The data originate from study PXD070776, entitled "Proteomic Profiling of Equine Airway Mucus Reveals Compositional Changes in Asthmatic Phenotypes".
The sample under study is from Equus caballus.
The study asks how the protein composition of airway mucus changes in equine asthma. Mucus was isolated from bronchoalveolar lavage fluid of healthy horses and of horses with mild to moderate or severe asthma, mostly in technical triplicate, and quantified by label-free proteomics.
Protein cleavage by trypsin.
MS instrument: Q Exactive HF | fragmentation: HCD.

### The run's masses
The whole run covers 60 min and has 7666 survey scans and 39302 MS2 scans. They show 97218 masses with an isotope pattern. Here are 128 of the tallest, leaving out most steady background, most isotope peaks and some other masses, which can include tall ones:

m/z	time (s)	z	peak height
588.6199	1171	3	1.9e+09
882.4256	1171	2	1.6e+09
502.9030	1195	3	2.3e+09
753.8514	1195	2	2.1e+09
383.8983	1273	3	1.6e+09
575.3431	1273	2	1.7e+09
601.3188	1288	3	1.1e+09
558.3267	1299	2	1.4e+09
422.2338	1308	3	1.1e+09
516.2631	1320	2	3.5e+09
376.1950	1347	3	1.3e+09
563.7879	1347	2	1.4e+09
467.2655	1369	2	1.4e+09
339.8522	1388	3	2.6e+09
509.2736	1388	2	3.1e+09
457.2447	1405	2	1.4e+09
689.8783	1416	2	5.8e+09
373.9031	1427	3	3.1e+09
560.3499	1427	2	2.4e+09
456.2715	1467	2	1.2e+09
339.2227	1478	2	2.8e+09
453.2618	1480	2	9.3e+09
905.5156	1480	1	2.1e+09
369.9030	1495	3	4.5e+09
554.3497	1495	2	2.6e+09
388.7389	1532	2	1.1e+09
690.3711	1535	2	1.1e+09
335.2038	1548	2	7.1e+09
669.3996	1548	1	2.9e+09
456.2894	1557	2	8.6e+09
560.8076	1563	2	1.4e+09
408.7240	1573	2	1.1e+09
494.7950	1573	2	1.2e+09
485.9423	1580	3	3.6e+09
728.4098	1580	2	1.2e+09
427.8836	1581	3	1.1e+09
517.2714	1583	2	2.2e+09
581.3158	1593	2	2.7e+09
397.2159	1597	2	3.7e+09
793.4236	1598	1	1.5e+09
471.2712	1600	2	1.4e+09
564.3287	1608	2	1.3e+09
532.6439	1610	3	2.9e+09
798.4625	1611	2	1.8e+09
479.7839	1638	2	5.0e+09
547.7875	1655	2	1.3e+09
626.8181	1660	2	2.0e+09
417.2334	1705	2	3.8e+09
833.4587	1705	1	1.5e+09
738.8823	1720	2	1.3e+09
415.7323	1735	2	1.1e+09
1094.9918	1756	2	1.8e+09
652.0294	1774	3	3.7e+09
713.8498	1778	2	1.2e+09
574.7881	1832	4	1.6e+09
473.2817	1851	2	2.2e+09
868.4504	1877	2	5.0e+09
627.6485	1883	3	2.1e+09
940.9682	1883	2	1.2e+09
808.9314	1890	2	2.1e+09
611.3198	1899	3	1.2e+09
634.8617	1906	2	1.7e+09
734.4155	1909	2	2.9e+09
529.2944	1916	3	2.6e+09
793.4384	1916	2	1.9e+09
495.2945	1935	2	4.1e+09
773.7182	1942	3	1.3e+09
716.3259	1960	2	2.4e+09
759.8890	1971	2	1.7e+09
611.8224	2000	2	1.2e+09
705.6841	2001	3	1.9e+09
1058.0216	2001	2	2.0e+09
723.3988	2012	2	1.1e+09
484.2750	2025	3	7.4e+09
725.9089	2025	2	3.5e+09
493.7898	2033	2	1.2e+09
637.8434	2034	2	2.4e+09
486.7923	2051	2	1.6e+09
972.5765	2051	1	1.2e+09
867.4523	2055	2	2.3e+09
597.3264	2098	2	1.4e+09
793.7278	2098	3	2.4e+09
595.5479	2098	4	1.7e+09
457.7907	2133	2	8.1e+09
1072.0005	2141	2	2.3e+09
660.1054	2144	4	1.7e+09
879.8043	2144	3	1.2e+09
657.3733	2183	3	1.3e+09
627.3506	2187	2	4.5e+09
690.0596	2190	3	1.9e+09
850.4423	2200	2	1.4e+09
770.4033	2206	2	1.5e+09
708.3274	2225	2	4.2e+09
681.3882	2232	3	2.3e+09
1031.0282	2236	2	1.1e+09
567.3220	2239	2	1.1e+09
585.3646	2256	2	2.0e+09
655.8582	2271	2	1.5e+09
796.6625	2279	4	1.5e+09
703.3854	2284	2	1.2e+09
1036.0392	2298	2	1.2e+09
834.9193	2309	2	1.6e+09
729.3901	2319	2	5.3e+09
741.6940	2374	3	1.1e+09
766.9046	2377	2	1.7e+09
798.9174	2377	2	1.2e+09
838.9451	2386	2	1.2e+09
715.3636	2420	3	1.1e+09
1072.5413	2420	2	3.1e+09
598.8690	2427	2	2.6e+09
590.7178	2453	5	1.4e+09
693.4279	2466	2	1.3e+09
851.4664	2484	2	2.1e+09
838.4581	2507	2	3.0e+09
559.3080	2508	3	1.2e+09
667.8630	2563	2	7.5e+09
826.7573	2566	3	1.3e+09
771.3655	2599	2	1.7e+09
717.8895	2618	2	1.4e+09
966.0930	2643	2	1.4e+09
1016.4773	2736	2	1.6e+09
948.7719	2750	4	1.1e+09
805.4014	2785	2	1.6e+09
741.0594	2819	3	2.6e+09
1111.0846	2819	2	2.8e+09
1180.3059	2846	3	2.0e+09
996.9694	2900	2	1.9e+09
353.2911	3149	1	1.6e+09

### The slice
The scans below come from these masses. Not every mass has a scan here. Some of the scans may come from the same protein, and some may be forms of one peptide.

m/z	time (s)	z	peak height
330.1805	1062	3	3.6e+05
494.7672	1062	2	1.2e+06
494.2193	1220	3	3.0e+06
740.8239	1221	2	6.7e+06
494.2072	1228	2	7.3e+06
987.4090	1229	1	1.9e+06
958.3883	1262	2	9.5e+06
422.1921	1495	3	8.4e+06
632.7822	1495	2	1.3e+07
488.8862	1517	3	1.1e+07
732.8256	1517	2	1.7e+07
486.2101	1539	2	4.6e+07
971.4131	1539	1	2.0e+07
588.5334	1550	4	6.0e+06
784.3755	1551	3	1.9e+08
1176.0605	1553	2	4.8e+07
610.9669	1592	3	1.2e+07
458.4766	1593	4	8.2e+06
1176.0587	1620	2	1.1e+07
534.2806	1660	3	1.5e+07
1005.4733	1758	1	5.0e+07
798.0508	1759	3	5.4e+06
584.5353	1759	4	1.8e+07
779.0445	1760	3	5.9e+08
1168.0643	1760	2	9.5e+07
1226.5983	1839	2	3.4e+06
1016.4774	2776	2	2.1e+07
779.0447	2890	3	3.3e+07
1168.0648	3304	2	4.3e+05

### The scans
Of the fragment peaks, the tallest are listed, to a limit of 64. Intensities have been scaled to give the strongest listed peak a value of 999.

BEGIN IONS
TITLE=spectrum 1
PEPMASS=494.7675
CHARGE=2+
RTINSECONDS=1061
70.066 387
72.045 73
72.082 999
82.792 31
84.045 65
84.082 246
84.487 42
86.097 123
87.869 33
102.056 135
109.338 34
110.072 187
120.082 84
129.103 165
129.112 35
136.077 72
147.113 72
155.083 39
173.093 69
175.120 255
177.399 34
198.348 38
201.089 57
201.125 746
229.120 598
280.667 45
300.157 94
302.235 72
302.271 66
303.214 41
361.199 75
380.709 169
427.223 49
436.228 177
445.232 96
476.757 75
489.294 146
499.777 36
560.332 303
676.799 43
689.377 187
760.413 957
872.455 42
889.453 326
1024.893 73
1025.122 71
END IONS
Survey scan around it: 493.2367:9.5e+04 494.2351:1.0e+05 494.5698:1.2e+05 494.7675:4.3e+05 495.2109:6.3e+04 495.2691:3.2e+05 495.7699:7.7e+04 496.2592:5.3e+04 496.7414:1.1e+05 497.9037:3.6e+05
What each peak is: 72.082 is imm V, 84.045 is imm E-H2O, 84.082 is imm K-NH3, 102.056 is imm E, 173.093 is internal EA-CO, 175.120 is y1, 201.089 is internal EA, 201.125 is a2, 229.120 is b2, 280.667 is y4++, 300.157 is b3, 303.214 is y2, 380.709 is y6++, 436.228 is y7-H2O++, 445.232 is y7++, 489.294 is y3, 560.332 is y4, 689.377 is y5, 760.413 is y6, 889.453 is y7
Potential peptides:
* VEAEAWKR (confidence 99%)
Protein: Ig-like domain-containing protein (A0A9L0SDG9)

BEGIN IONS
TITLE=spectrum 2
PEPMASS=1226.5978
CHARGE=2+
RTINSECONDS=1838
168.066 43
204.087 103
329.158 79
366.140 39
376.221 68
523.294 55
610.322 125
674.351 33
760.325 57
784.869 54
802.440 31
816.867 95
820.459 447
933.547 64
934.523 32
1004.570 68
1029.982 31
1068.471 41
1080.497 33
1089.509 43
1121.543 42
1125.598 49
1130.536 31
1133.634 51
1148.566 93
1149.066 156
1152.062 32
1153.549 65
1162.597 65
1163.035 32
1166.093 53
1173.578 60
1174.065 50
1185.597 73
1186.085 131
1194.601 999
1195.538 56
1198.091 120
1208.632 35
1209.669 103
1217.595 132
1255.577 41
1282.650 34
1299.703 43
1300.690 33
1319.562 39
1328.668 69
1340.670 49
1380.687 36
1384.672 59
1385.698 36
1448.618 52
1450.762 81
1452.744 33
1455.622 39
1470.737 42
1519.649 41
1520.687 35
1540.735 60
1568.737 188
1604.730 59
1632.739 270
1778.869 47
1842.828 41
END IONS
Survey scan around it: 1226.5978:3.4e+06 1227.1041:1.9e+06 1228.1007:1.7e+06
What each peak is: 329.158 is b3, 376.221 is y3, 523.294 is y4, 1004.570 is y8, 1380.687 is y12-H2O
Potential peptides:
* RGDVFSC[+57.0215]MVGHEALPRDFTQK via the M+2 peak (confidence 50%)
* another sequence or form (confidence 50%)
Protein: Ig-like domain-containing protein (A0A9L0SDG9), if the peptide is right

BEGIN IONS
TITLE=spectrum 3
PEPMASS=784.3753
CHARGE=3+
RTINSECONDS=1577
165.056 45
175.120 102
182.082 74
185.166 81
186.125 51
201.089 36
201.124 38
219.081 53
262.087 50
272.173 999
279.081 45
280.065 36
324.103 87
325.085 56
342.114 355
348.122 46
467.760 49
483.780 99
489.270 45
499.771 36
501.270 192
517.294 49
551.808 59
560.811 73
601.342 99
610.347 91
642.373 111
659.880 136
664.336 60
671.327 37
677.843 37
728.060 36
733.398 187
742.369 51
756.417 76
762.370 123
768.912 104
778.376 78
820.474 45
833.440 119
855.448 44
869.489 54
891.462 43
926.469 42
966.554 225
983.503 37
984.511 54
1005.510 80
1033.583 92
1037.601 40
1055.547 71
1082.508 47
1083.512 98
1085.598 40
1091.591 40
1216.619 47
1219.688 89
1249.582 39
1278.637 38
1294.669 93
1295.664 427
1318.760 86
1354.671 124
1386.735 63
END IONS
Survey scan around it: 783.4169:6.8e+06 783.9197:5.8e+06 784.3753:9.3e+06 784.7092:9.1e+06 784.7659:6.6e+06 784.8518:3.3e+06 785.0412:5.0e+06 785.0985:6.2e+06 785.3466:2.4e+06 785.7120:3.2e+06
What each peak is: 182.082 is y1, 201.124 is b2, 324.103 is y2-H2O, 342.114 is y2, 348.122 is internal M[+15.9949]AE, 467.760 is b9++, 517.294 is b10++, 551.808 is b11-H2O++, 560.811 is b11++, 601.342 is b12-H2O++, 610.347 is b12++, 659.880 is b13++, 733.398 is b14++, 768.912 is b15++, 778.376 is parent-H2O+++, 820.474 is b8, 833.440 is b16++, 926.469 is b18++, 1005.510 is b20++, 1033.583 is b10, 1219.688 is b12, 1318.760 is b13
Potential peptides:
* LSGKPTHVNVSVVM[+15.9949]AEADGTC[+57.0215]Y (confidence 99%)
Protein: Ig-like domain-containing protein (A0A9L0SDG9)

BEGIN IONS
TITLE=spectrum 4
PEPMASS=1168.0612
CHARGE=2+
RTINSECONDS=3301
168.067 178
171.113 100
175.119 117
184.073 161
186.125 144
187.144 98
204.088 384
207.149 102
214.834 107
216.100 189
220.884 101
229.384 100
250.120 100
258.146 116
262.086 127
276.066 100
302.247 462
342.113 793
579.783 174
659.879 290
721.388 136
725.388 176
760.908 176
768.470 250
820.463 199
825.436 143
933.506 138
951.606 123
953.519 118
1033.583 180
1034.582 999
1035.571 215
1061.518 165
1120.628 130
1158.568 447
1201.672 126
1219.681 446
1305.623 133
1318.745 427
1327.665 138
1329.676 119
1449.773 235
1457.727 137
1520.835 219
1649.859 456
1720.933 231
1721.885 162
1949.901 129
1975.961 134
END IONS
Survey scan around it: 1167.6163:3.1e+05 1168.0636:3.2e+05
Compared with scan 3, the neutral mass is about 16.00 Da lighter. Recurring here: that scan's b8, b10, b12, b13, b13++ and y2. Shifted by that mass, divided by the ion's charge: scan 3's b14++ to 725.388, b15++ to 760.908, b16++ to 825.436.
What each peak is: 186.125 is internal GK, 258.146 is b3, 262.086 is internal TC[+57.0215], 342.113 is y2, 659.879 is b13++, 721.388 is b7, 725.388 is b14++, 760.908 is b15++, 820.463 is b8, 825.436 is b16++, 1033.583 is b10, 1120.628 is b11, 1201.672 is b12-H2O, 1219.681 is b12, 1318.745 is b13, 1449.773 is b14, 1520.835 is b15, 1649.859 is b16, 1720.933 is b17, 1949.901 is y18, 1975.961 is b20-H2O
Potential peptides:
* LSGKPTHVNVSVVMAEADGTC[+57.0215]Y (confidence 99%)
Protein: Ig-like domain-containing protein (A0A9L0SDG9)

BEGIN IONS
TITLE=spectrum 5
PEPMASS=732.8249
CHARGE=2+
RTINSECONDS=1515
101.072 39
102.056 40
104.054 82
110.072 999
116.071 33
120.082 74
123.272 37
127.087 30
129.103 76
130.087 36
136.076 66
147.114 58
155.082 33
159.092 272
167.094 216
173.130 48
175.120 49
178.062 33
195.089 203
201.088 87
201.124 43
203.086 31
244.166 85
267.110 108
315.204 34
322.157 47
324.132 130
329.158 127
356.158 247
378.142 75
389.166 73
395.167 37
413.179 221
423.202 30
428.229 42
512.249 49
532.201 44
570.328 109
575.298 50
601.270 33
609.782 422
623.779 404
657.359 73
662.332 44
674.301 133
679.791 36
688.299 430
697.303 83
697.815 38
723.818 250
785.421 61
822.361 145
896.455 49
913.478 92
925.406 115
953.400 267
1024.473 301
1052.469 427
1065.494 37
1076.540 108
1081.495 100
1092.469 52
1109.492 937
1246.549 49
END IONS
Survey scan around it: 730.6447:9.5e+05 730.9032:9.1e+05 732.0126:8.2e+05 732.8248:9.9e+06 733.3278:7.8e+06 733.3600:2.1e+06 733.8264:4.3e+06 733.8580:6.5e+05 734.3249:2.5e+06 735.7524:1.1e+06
What each peak is: 102.056 is imm E, 104.054 is imm M, 110.072 is imm H, 120.082 is imm F, 167.094 is internal GH-CO, 195.089 is internal GH, 201.088 is y2-H2O, 267.110 is internal HE, 324.132 is internal GHE, 329.158 is b3, 356.158 is y3, 395.167 is y4-H2O, 413.179 is y4, 423.202 is internal VGHE, 428.229 is b4, 512.249 is y5, 575.298 is b5, 623.779 is b11++, 662.332 is b6, 679.791 is b12-NH3++, 688.299 is b12++, 723.818 is parent-H2O++, 822.361 is b7, 925.406 is a8, 953.400 is b8, 1024.473 is a9, 1052.469 is b9, 1081.495 is a10, 1092.469 is b10-NH3, 1109.492 is b10, 1246.549 is b11
Potential peptides:
* RGDVFSC[+57.0215]MVGHEA (confidence 99%)
Protein: Ig-like domain-containing protein (A0A9L0SDG9)

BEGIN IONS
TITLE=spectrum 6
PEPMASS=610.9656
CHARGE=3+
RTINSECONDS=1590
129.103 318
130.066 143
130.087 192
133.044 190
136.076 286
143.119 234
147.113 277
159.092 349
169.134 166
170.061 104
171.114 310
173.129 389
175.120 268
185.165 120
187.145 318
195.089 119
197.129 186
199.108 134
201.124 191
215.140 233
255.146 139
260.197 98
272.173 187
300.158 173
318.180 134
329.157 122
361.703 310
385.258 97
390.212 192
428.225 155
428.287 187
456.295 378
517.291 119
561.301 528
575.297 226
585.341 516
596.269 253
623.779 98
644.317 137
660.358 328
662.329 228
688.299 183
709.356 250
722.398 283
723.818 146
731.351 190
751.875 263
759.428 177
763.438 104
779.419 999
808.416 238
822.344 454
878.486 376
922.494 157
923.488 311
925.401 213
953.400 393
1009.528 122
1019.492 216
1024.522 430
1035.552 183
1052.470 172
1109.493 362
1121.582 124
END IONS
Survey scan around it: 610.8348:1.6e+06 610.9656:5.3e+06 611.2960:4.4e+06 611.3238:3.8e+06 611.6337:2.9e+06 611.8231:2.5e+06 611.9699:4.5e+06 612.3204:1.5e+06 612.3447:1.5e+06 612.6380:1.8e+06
Relative to scan 5, this peptide measures about 366.24 Da heavier. The peaks in common include that scan's b4, b5, b6, b8, b9, b10, b11++ and b12++. Shifted by that mass: that scan's y3 to 722.398 (y6 here), y4 to 779.419 (y7 here), y5 to 878.486 (y8 here).
What each peak is: 133.044 is imm C(cam), 175.120 is y1, 195.089 is internal GH, 255.146 is y2-NH3, 272.173 is y2, 329.157 is b3, 361.703 is y6++, 385.258 is y3, 390.212 is y7++, 428.225 is b4, 456.295 is y4, 575.297 is b5, 585.341 is y5, 623.779 is b11++, 644.317 is b6-H2O, 662.329 is b6, 688.299 is b12++, 722.398 is y6, 723.818 is b13++, 751.875 is y13++, 779.419 is y7, 878.486 is y8, 925.401 is a8, 953.400 is b8, 1009.528 is y9, 1052.470 is b9, 1109.493 is b10
Potential peptides:
* RGDVFSC[+57.0215]MVGHEALPR (confidence 99%)
Protein: Ig-like domain-containing protein (A0A9L0SDG9)

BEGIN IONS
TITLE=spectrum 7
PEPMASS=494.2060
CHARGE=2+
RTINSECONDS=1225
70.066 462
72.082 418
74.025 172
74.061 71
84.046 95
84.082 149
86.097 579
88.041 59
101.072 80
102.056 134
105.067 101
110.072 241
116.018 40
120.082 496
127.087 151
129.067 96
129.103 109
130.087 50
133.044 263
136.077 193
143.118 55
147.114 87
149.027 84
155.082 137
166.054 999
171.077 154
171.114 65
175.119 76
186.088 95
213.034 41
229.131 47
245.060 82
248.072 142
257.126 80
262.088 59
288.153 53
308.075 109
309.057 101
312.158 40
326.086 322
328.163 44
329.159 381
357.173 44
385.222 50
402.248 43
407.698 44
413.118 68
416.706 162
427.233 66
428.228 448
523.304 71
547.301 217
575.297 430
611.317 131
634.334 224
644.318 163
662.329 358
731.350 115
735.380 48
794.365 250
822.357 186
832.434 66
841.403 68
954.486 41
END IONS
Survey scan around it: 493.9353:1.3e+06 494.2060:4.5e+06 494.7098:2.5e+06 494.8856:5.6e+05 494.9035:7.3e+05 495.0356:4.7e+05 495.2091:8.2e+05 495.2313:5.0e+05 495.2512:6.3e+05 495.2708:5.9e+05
Against scan 5, the neutral mass is about 477.24 Da lighter. Shared peaks include that scan's b3, b4, b5, b6 and b7.
What each peak is: 72.082 is imm V, 88.041 is imm D, 102.056 is y1-CH4SO, 120.082 is imm F, 133.044 is imm C(cam), 166.054 is y1, 248.072 is internal SC[+57.0215], 262.088 is y2-CH4SO, 288.153 is b5++, 308.075 is y2-H2O, 326.086 is y2, 329.159 is b3, 413.118 is y3, 428.228 is b4, 547.301 is a5, 575.297 is b5, 634.334 is a6, 644.318 is b6-H2O, 662.329 is b6, 794.365 is a7, 822.357 is b7
Potential peptides:
* RGDVFSC[+57.0215]M[+15.9949] (confidence 99%)
Protein: Ig-like domain-containing protein (A0A9L0SDG9)

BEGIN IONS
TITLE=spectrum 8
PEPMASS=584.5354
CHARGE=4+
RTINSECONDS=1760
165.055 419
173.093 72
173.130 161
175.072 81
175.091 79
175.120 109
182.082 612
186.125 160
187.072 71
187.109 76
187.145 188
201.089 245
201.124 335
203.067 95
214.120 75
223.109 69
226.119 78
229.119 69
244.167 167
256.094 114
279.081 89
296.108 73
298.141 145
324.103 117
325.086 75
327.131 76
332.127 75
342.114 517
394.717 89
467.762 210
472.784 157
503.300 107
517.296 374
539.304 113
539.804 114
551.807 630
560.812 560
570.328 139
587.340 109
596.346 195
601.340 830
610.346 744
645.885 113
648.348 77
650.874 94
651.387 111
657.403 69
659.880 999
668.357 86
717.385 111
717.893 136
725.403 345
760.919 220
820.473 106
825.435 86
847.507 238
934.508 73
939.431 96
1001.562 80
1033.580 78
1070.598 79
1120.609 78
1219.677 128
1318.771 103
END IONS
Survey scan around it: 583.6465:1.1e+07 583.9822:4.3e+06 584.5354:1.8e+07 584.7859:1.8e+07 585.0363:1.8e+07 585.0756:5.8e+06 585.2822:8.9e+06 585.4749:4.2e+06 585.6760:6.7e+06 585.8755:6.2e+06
The same neutral mass as scan 4, at another charge, but 26 min earlier. Recurring here: scan 4's b10, b11, b12, b13++, b14++, b15++, b16++ and y2.
What each peak is: 173.093 is internal AE-CO, 173.130 is a2, 182.082 is y1, 186.125 is internal GK, 187.072 is internal AD, 187.109 is internal VS, 201.089 is internal AE, 201.124 is b2, 214.120 is internal VN, 324.103 is y2-H2O, 332.127 is internal MAE, 342.114 is y2, 467.762 is b9++, 517.296 is b10++, 551.807 is b11-H2O++, 560.812 is b11++, 601.340 is b12-H2O++, 610.346 is b12++, 648.348 is internal PTHVNV, 650.874 is b13-H2O++, 659.880 is b13++, 725.403 is b14++, 760.919 is b15++, 820.473 is b8, 825.435 is b16++, 934.508 is b9, 1033.580 is b10, 1120.609 is b11, 1219.677 is b12
Potential peptides:
* LSGKPTHVNVSVVMAEADGTC[+57.0215]Y (confidence 99%)
Protein: Ig-like domain-containing protein (A0A9L0SDG9)

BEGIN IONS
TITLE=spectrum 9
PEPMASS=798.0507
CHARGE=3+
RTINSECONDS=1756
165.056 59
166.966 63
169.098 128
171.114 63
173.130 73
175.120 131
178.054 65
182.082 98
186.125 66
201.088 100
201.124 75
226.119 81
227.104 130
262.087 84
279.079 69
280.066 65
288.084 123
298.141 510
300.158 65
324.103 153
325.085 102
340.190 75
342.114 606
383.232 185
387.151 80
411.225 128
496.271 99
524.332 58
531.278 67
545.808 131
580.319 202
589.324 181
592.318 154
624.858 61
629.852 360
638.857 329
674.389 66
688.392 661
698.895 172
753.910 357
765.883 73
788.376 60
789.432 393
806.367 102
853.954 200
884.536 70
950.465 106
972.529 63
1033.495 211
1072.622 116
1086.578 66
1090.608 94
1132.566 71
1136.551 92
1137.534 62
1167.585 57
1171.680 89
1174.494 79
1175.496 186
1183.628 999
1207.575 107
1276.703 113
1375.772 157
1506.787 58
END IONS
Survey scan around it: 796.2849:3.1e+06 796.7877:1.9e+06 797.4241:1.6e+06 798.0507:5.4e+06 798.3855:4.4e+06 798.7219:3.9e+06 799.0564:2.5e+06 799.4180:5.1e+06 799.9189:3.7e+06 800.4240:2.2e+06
What each peak is: 173.130 is a2, 182.082 is y1, 201.088 is internal AE, 201.124 is b2, 262.087 is internal TC[+57.0215], 324.103 is y2-H2O, 342.114 is y2, 387.151 is internal AEAD, 496.271 is b9++, 545.808 is b10++, 580.319 is b11-H2O++, 589.324 is b11++, 629.852 is b12-H2O++, 638.857 is b12++, 688.392 is b13++, 753.910 is b14++, 789.432 is b15++, 853.954 is b16++, 1090.608 is b10, 1276.703 is b12, 1375.772 is b13
Potential peptides:
* LSGK[+57.0215]PTHVNVSVVMAEADGTC[+57.0215]Y (confidence 45%)
* LSGKPTH[+57.0215]VNVSVVMAEADGTC[+57.0215]Y (confidence 25%)
* another sequence or form (confidence 30%)
Protein: Ig-like domain-containing protein (A0A9L0SDG9), if the peptide is right

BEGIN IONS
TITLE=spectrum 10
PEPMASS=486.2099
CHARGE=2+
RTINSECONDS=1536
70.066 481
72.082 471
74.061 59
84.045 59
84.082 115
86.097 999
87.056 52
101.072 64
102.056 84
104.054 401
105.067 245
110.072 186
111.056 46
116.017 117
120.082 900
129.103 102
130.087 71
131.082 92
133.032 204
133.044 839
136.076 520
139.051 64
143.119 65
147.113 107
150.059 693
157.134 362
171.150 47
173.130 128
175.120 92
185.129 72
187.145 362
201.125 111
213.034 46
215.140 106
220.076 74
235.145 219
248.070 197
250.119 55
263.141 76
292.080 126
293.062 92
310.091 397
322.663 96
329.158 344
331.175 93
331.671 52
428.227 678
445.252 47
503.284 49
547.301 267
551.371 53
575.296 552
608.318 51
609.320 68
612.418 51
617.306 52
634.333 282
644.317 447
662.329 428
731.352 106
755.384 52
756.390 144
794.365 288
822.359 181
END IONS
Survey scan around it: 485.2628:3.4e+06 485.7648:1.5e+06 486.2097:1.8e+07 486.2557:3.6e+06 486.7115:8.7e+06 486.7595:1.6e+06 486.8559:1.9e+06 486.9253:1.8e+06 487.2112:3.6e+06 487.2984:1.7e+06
Against scan 7, the neutral mass is about 15.99 Da lighter. Recurring here: scan 7's b3, b4, b5, b6 and b7. Shifted by that mass: that scan's y1 to 150.059, y2 to 310.091.
What each peak is: 72.082 is imm V, 104.054 is imm M, 120.082 is imm F, 133.044 is imm C(cam), 150.059 is y1, 220.076 is internal SC[+57.0215]-CO, 248.070 is internal SC[+57.0215], 292.080 is y2-H2O, 310.091 is y2, 322.663 is b6-H2O++, 329.158 is b3, 331.671 is b6++, 428.227 is b4, 547.301 is a5, 575.296 is b5, 634.333 is a6, 644.317 is b6-H2O, 662.329 is b6, 794.365 is a7, 822.359 is b7
Potential peptides:
* RGDVFSC[+57.0215]M (confidence 98%)
Protein: Ig-like domain-containing protein (A0A9L0SDG9)

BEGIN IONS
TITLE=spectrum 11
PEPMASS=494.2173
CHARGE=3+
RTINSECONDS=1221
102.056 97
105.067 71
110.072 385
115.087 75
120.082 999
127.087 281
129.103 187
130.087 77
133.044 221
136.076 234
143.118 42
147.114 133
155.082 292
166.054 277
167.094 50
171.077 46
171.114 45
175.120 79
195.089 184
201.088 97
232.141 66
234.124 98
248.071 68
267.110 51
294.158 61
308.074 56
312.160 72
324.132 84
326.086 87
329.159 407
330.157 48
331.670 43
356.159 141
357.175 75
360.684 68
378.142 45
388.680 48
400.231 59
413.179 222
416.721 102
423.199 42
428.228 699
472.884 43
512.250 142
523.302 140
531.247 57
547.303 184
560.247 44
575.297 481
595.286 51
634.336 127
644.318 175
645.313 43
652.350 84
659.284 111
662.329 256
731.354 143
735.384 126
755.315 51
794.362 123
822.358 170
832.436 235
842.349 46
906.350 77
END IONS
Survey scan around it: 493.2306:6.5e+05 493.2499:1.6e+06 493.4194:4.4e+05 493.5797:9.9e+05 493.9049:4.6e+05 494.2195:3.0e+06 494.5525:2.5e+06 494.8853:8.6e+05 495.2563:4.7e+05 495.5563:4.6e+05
Relative to scan 5, the neutral mass is about 15.99 Da heavier. Recurring here: scan 5's b3, b4, b5, b6, b7, y3, y4 and y5.
What each peak is: 102.056 is imm E, 110.072 is imm H, 120.082 is imm F, 133.044 is imm C(cam), 167.094 is internal GH-CO, 195.089 is internal GH, 201.088 is y2-H2O, 248.071 is internal SC[+57.0215], 267.110 is internal HE, 294.158 is internal VGH, 308.074 is internal C[+57.0215]M[+15.9949], 324.132 is internal GHE, 329.159 is b3, 331.670 is b6++, 356.159 is y3, 400.231 is a4, 413.179 is y4, 423.199 is internal VGHE, 428.228 is b4, 472.884 is parent-CH4SO+++, 512.250 is y5, 547.303 is a5, 575.297 is b5, 595.286 is y6-CH4SO, 634.336 is a6, 644.318 is b6-H2O, 659.284 is y6, 662.329 is b6, 755.315 is y7-CH4SO, 794.362 is a7, 822.358 is b7, 842.349 is y8-CH4SO, 906.350 is y8
Potential peptides:
* RGDVFSC[+57.0215]M[+15.9949]VGHEA (confidence 99%)
Protein: Ig-like domain-containing protein (A0A9L0SDG9)

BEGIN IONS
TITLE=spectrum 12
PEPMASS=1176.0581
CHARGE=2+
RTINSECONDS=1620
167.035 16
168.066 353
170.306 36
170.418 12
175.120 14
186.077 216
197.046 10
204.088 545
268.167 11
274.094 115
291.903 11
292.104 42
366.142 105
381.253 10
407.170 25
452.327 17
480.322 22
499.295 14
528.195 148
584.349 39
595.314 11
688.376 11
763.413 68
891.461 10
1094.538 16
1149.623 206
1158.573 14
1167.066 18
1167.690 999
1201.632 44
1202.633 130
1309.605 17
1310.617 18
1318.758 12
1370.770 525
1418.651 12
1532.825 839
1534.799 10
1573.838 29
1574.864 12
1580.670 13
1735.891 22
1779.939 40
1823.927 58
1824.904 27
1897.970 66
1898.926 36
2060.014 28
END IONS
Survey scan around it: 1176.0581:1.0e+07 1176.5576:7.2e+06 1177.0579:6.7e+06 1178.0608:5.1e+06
What each peak is: 584.349 is b6, 1167.066 is parent-H2O++, 1202.633 is b12-NH3, 1318.758 is b13
Potential peptides:
* LSGKPTHVNVSVVM[+15.9949]AEADGTC[+57.0215]Y (confidence 60%)
* another sequence or form (confidence 40%)
Protein: Ig-like domain-containing protein (A0A9L0SDG9), if the peptide is right

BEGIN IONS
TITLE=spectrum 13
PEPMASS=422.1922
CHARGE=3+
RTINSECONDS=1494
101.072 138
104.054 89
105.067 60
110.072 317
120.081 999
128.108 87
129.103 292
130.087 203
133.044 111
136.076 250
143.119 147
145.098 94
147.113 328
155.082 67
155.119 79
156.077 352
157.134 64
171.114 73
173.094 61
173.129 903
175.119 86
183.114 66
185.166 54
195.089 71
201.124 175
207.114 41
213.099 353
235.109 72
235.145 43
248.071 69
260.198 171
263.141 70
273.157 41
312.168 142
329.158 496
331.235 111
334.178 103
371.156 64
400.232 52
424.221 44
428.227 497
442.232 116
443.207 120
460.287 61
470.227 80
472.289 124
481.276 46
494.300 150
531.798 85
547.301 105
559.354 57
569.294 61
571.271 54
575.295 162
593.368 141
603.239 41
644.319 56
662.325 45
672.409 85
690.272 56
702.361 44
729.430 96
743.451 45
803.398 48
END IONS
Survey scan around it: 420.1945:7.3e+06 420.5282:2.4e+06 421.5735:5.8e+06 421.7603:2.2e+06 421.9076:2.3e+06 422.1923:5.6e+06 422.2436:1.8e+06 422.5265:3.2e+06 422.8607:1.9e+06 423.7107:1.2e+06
Relative to scan 5, the neutral mass is about 200.08 Da lighter. The peaks in common include scan 5's b3, b4, b5 and b6. Shifted by that mass: scan 5's y3 to 156.077 (y1 here), y4 to 213.099 (y2 here), y5 to 312.168 (y3 here).
What each peak is: 104.054 is imm M, 110.072 is imm H, 120.081 is imm F, 133.044 is imm C(cam), 156.077 is y1, 195.089 is y2-H2O, 213.099 is y2, 312.168 is y3, 329.158 is b3, 334.178 is internal VFS, 400.232 is a4, 428.227 is b4, 443.207 is y4, 547.301 is a5, 575.295 is b5, 603.239 is y5, 644.319 is b6-H2O, 662.325 is b6, 690.272 is y6
Potential peptides:
* RGDVFSC[+57.0215]MVGH (confidence 99%)
Protein: Ig-like domain-containing protein (A0A9L0SDG9)

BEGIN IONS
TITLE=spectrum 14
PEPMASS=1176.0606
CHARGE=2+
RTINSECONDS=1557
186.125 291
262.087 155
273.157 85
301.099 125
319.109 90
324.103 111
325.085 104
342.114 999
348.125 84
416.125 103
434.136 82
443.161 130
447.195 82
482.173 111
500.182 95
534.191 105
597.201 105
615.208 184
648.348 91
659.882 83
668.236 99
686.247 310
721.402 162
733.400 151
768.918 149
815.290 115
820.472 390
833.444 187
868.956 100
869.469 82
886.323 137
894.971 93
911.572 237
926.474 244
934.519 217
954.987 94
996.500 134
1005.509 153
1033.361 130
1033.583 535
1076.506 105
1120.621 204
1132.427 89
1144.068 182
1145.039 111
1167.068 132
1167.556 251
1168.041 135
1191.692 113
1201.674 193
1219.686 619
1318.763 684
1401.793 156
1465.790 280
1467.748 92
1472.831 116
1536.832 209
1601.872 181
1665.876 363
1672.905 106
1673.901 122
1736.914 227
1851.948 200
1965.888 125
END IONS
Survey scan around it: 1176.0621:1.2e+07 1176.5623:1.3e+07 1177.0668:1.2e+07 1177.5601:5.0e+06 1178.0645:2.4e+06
Same neutral mass as scan 3, in a different charge state and at about the same time. The peaks in common include scan 3's b13, b13++, b14++, b15++, b16++, b18++, b20++ and y2.
What each peak is: 186.125 is internal GK, 262.087 is internal TC[+57.0215], 273.157 is internal SGK, 301.099 is internal GTC[+57.0215]-H2O, 319.109 is internal GTC[+57.0215], 324.103 is y2-H2O, 342.114 is y2, 348.125 is internal M[+15.9949]AE, 434.136 is internal DGTC[+57.0215], 443.161 is y3, 447.195 is internal VM[+15.9949]AE, 482.173 is y4-H2O, 500.182 is y4, 597.201 is y5-H2O, 615.208 is y5, 648.348 is internal PTHVNV, 659.882 is b13++, 668.236 is y6-H2O, 686.247 is y6, 721.402 is b7, 733.400 is b14++, 768.918 is b15++, 815.290 is y7, 820.472 is b8, 833.444 is b16++, 868.956 is b17++, 886.323 is y8, 926.474 is b18++, 934.519 is b9, 954.987 is b19++, 996.500 is b20-H2O++, 1005.509 is b20++, 1033.361 is y9, 1033.583 is b10, 1076.506 is b21-H2O++, 1120.621 is b11, 1132.427 is y10, 1144.068 is parent-CH4SO++, 1167.068 is parent-H2O++, 1167.556 is parent-NH3++, 1191.692 is a12, 1201.674 is b12-H2O, 1219.686 is b12, 1318.763 is b13, 1401.793 is b14-CH4SO, 1465.790 is b14, 1472.831 is b15-CH4SO, 1536.832 is b15, 1601.872 is b16-CH4SO, 1665.876 is b16, 1672.905 is b17-CH4SO, 1673.901 is b17-CH4SO 13C, 1736.914 is b17, 1851.948 is b18, 1965.888 is y18
Potential peptides:
* LSGKPTHVNVSVVM[+15.9949]AEADGTC[+57.0215]Y (confidence 99%)
Protein: Ig-like domain-containing protein (A0A9L0SDG9)

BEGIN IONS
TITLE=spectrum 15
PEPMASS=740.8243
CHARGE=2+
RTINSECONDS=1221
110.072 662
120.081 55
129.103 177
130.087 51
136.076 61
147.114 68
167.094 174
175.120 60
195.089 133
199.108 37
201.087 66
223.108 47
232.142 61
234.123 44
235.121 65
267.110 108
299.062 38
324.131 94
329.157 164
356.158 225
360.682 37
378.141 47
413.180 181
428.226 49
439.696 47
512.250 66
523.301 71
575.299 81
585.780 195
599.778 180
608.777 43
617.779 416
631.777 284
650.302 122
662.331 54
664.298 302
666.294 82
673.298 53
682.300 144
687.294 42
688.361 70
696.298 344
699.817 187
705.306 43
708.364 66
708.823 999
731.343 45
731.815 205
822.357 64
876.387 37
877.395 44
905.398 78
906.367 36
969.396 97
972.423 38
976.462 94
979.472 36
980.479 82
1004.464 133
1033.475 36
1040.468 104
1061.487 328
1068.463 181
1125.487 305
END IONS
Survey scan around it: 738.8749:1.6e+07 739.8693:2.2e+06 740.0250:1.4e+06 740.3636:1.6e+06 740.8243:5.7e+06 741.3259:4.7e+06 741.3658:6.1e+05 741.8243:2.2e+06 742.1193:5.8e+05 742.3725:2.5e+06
The same neutral mass as scan 11, at another charge and at about the same time. Shared peaks include that scan's b3, b4, b5, b6, b7, y3, y4 and y5.
What each peak is: 110.072 is imm H, 120.081 is imm F, 201.087 is y2-H2O, 324.131 is internal GHE, 329.157 is b3, 356.158 is y3, 413.180 is y4, 428.226 is b4, 512.250 is y5, 575.299 is b5, 631.777 is b11++, 662.331 is b6, 687.294 is b12-H2O++, 696.298 is b12++, 708.823 is parent-CH4SO++, 731.815 is parent-H2O++, 822.357 is b7, 905.398 is b8-CH4SO, 969.396 is b8, 1004.464 is b9-CH4SO, 1040.468 is a9, 1061.487 is b10-CH4SO, 1068.463 is b9, 1125.487 is b10
Potential peptides:
* RGDVFSC[+57.0215]M[+15.9949]VGHEA (confidence 99%)
Protein: Ig-like domain-containing protein (A0A9L0SDG9)

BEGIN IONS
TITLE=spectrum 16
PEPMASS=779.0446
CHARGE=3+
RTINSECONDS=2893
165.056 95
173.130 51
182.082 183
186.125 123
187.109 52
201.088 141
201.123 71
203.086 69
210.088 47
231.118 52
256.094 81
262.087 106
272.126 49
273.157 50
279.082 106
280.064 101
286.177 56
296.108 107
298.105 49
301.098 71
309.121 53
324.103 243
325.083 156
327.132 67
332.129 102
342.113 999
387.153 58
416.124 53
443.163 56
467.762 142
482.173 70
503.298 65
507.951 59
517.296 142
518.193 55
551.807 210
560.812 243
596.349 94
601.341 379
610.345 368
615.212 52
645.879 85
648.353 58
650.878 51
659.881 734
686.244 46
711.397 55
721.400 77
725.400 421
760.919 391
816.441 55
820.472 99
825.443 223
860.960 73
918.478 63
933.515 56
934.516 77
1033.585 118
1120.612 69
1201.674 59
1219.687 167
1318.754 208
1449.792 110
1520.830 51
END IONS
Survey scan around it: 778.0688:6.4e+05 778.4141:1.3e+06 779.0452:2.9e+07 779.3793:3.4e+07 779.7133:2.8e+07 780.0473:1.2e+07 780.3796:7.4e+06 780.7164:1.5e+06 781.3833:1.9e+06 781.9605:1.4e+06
The same neutral mass as scan 8, in a different charge state, but 19 min later. The peaks in common include scan 8's b12, b12++, b13++, b14++, b15++, b16++, y1 and y2.
What each peak is: 173.130 is a2, 182.082 is y1, 186.125 is internal GK, 187.109 is internal VS, 201.088 is internal AE, 201.123 is b2, 203.086 is internal MA, 231.118 is internal VM, 262.087 is internal TC[+57.0215], 272.126 is internal AEA, 273.157 is internal SGK, 286.177 is internal VSV, 324.103 is y2-H2O, 332.129 is internal MAE, 342.113 is y2, 387.153 is internal AEAD, 443.163 is y3, 467.762 is b9++, 482.173 is y4-H2O, 517.296 is b10++, 551.807 is b11-H2O++, 560.812 is b11++, 601.341 is b12-H2O++, 610.345 is b12++, 615.212 is y5, 648.353 is internal PTHVNV, 650.878 is b13-H2O++, 659.881 is b13++, 686.244 is y6, 721.400 is b7, 725.400 is b14++, 760.919 is b15++, 816.441 is b16-H2O++, 820.472 is b8, 825.443 is b16++, 860.960 is b17++, 918.478 is b18++, 934.516 is b9, 1033.585 is b10, 1120.612 is b11, 1201.674 is b12-H2O, 1219.687 is b12, 1318.754 is b13, 1449.792 is b14, 1520.830 is b15
Potential peptides:
* LSGKPTHVNVSVVMAEADGTC[+57.0215]Y (confidence 99%)
Protein: Ig-like domain-containing protein (A0A9L0SDG9)

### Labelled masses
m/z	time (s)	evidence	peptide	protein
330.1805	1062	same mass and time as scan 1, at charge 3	VEAEAWKR	Ig-like domain-containing protein (A0A9L0SDG9)
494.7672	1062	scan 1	VEAEAWKR	Ig-like domain-containing protein (A0A9L0SDG9)
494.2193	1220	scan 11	RGDVFSC[+57.0215]M[+15.9949]VGHEA	Ig-like domain-containing protein (A0A9L0SDG9)
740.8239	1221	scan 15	RGDVFSC[+57.0215]M[+15.9949]VGHEA	Ig-like domain-containing protein (A0A9L0SDG9)
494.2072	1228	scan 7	RGDVFSC[+57.0215]M[+15.9949]	Ig-like domain-containing protein (A0A9L0SDG9)
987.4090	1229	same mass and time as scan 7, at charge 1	RGDVFSC[+57.0215]M[+15.9949]	Ig-like domain-containing protein (A0A9L0SDG9)
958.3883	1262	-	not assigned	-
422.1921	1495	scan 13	RGDVFSC[+57.0215]MVGH	Ig-like domain-containing protein (A0A9L0SDG9)
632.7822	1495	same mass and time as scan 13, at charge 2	RGDVFSC[+57.0215]MVGH	Ig-like domain-containing protein (A0A9L0SDG9)
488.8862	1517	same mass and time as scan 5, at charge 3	RGDVFSC[+57.0215]MVGHEA	Ig-like domain-containing protein (A0A9L0SDG9)
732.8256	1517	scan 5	RGDVFSC[+57.0215]MVGHEA	Ig-like domain-containing protein (A0A9L0SDG9)
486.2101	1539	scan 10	RGDVFSC[+57.0215]M	Ig-like domain-containing protein (A0A9L0SDG9)
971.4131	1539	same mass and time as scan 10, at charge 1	RGDVFSC[+57.0215]M	Ig-like domain-containing protein (A0A9L0SDG9)
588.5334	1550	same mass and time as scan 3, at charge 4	LSGKPTHVNVSVVM[+15.9949]AEADGTC[+57.0215]Y	Ig-like domain-containing protein (A0A9L0SDG9)
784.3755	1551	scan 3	LSGKPTHVNVSVVM[+15.9949]AEADGTC[+57.0215]Y	Ig-like domain-containing protein (A0A9L0SDG9)
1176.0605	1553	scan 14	LSGKPTHVNVSVVM[+15.9949]AEADGTC[+57.0215]Y	Ig-like domain-containing protein (A0A9L0SDG9)
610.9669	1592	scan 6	RGDVFSC[+57.0215]MVGHEALPR	Ig-like domain-containing protein (A0A9L0SDG9)
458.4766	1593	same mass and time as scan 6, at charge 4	RGDVFSC[+57.0215]MVGHEALPR	Ig-like domain-containing protein (A0A9L0SDG9)
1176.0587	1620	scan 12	LSGKPTHVNVSVVM[+15.9949]AEADGTC[+57.0215]Y (uncertain)	Ig-like domain-containing protein (A0A9L0SDG9), if the peptide is right
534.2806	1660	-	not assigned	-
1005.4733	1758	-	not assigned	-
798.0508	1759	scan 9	LSGK[+57.0215]PTHVNVSVVMAEADGTC[+57.0215]Y (only a guess)	Ig-like domain-containing protein (A0A9L0SDG9), if the peptide is right
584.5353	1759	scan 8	LSGKPTHVNVSVVMAEADGTC[+57.0215]Y	Ig-like domain-containing protein (A0A9L0SDG9)
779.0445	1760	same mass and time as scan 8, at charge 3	LSGKPTHVNVSVVMAEADGTC[+57.0215]Y	Ig-like domain-containing protein (A0A9L0SDG9)
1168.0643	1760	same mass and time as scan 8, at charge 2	LSGKPTHVNVSVVMAEADGTC[+57.0215]Y	Ig-like domain-containing protein (A0A9L0SDG9)
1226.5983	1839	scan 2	RGDVFSC[+57.0215]MVGHEALPRDFTQK via the M+2 peak (uncertain)	Ig-like domain-containing protein (A0A9L0SDG9), if the peptide is right
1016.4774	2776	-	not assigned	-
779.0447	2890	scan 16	LSGKPTHVNVSVVMAEADGTC[+57.0215]Y	Ig-like domain-containing protein (A0A9L0SDG9)
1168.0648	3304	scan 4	LSGKPTHVNVSVVMAEADGTC[+57.0215]Y	Ig-like domain-containing protein (A0A9L0SDG9)

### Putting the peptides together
- Scans 1, 3, 4, 5, 6, 7, 8, 10, 11, 13, 14, 15 and 16: 6 peptides of Ig-like domain-containing protein (A0A9L0SDG9). These scans cover residues 332-354 and 364-385 of its 385 residues. Scans 2, 9 and 12 may belong here too.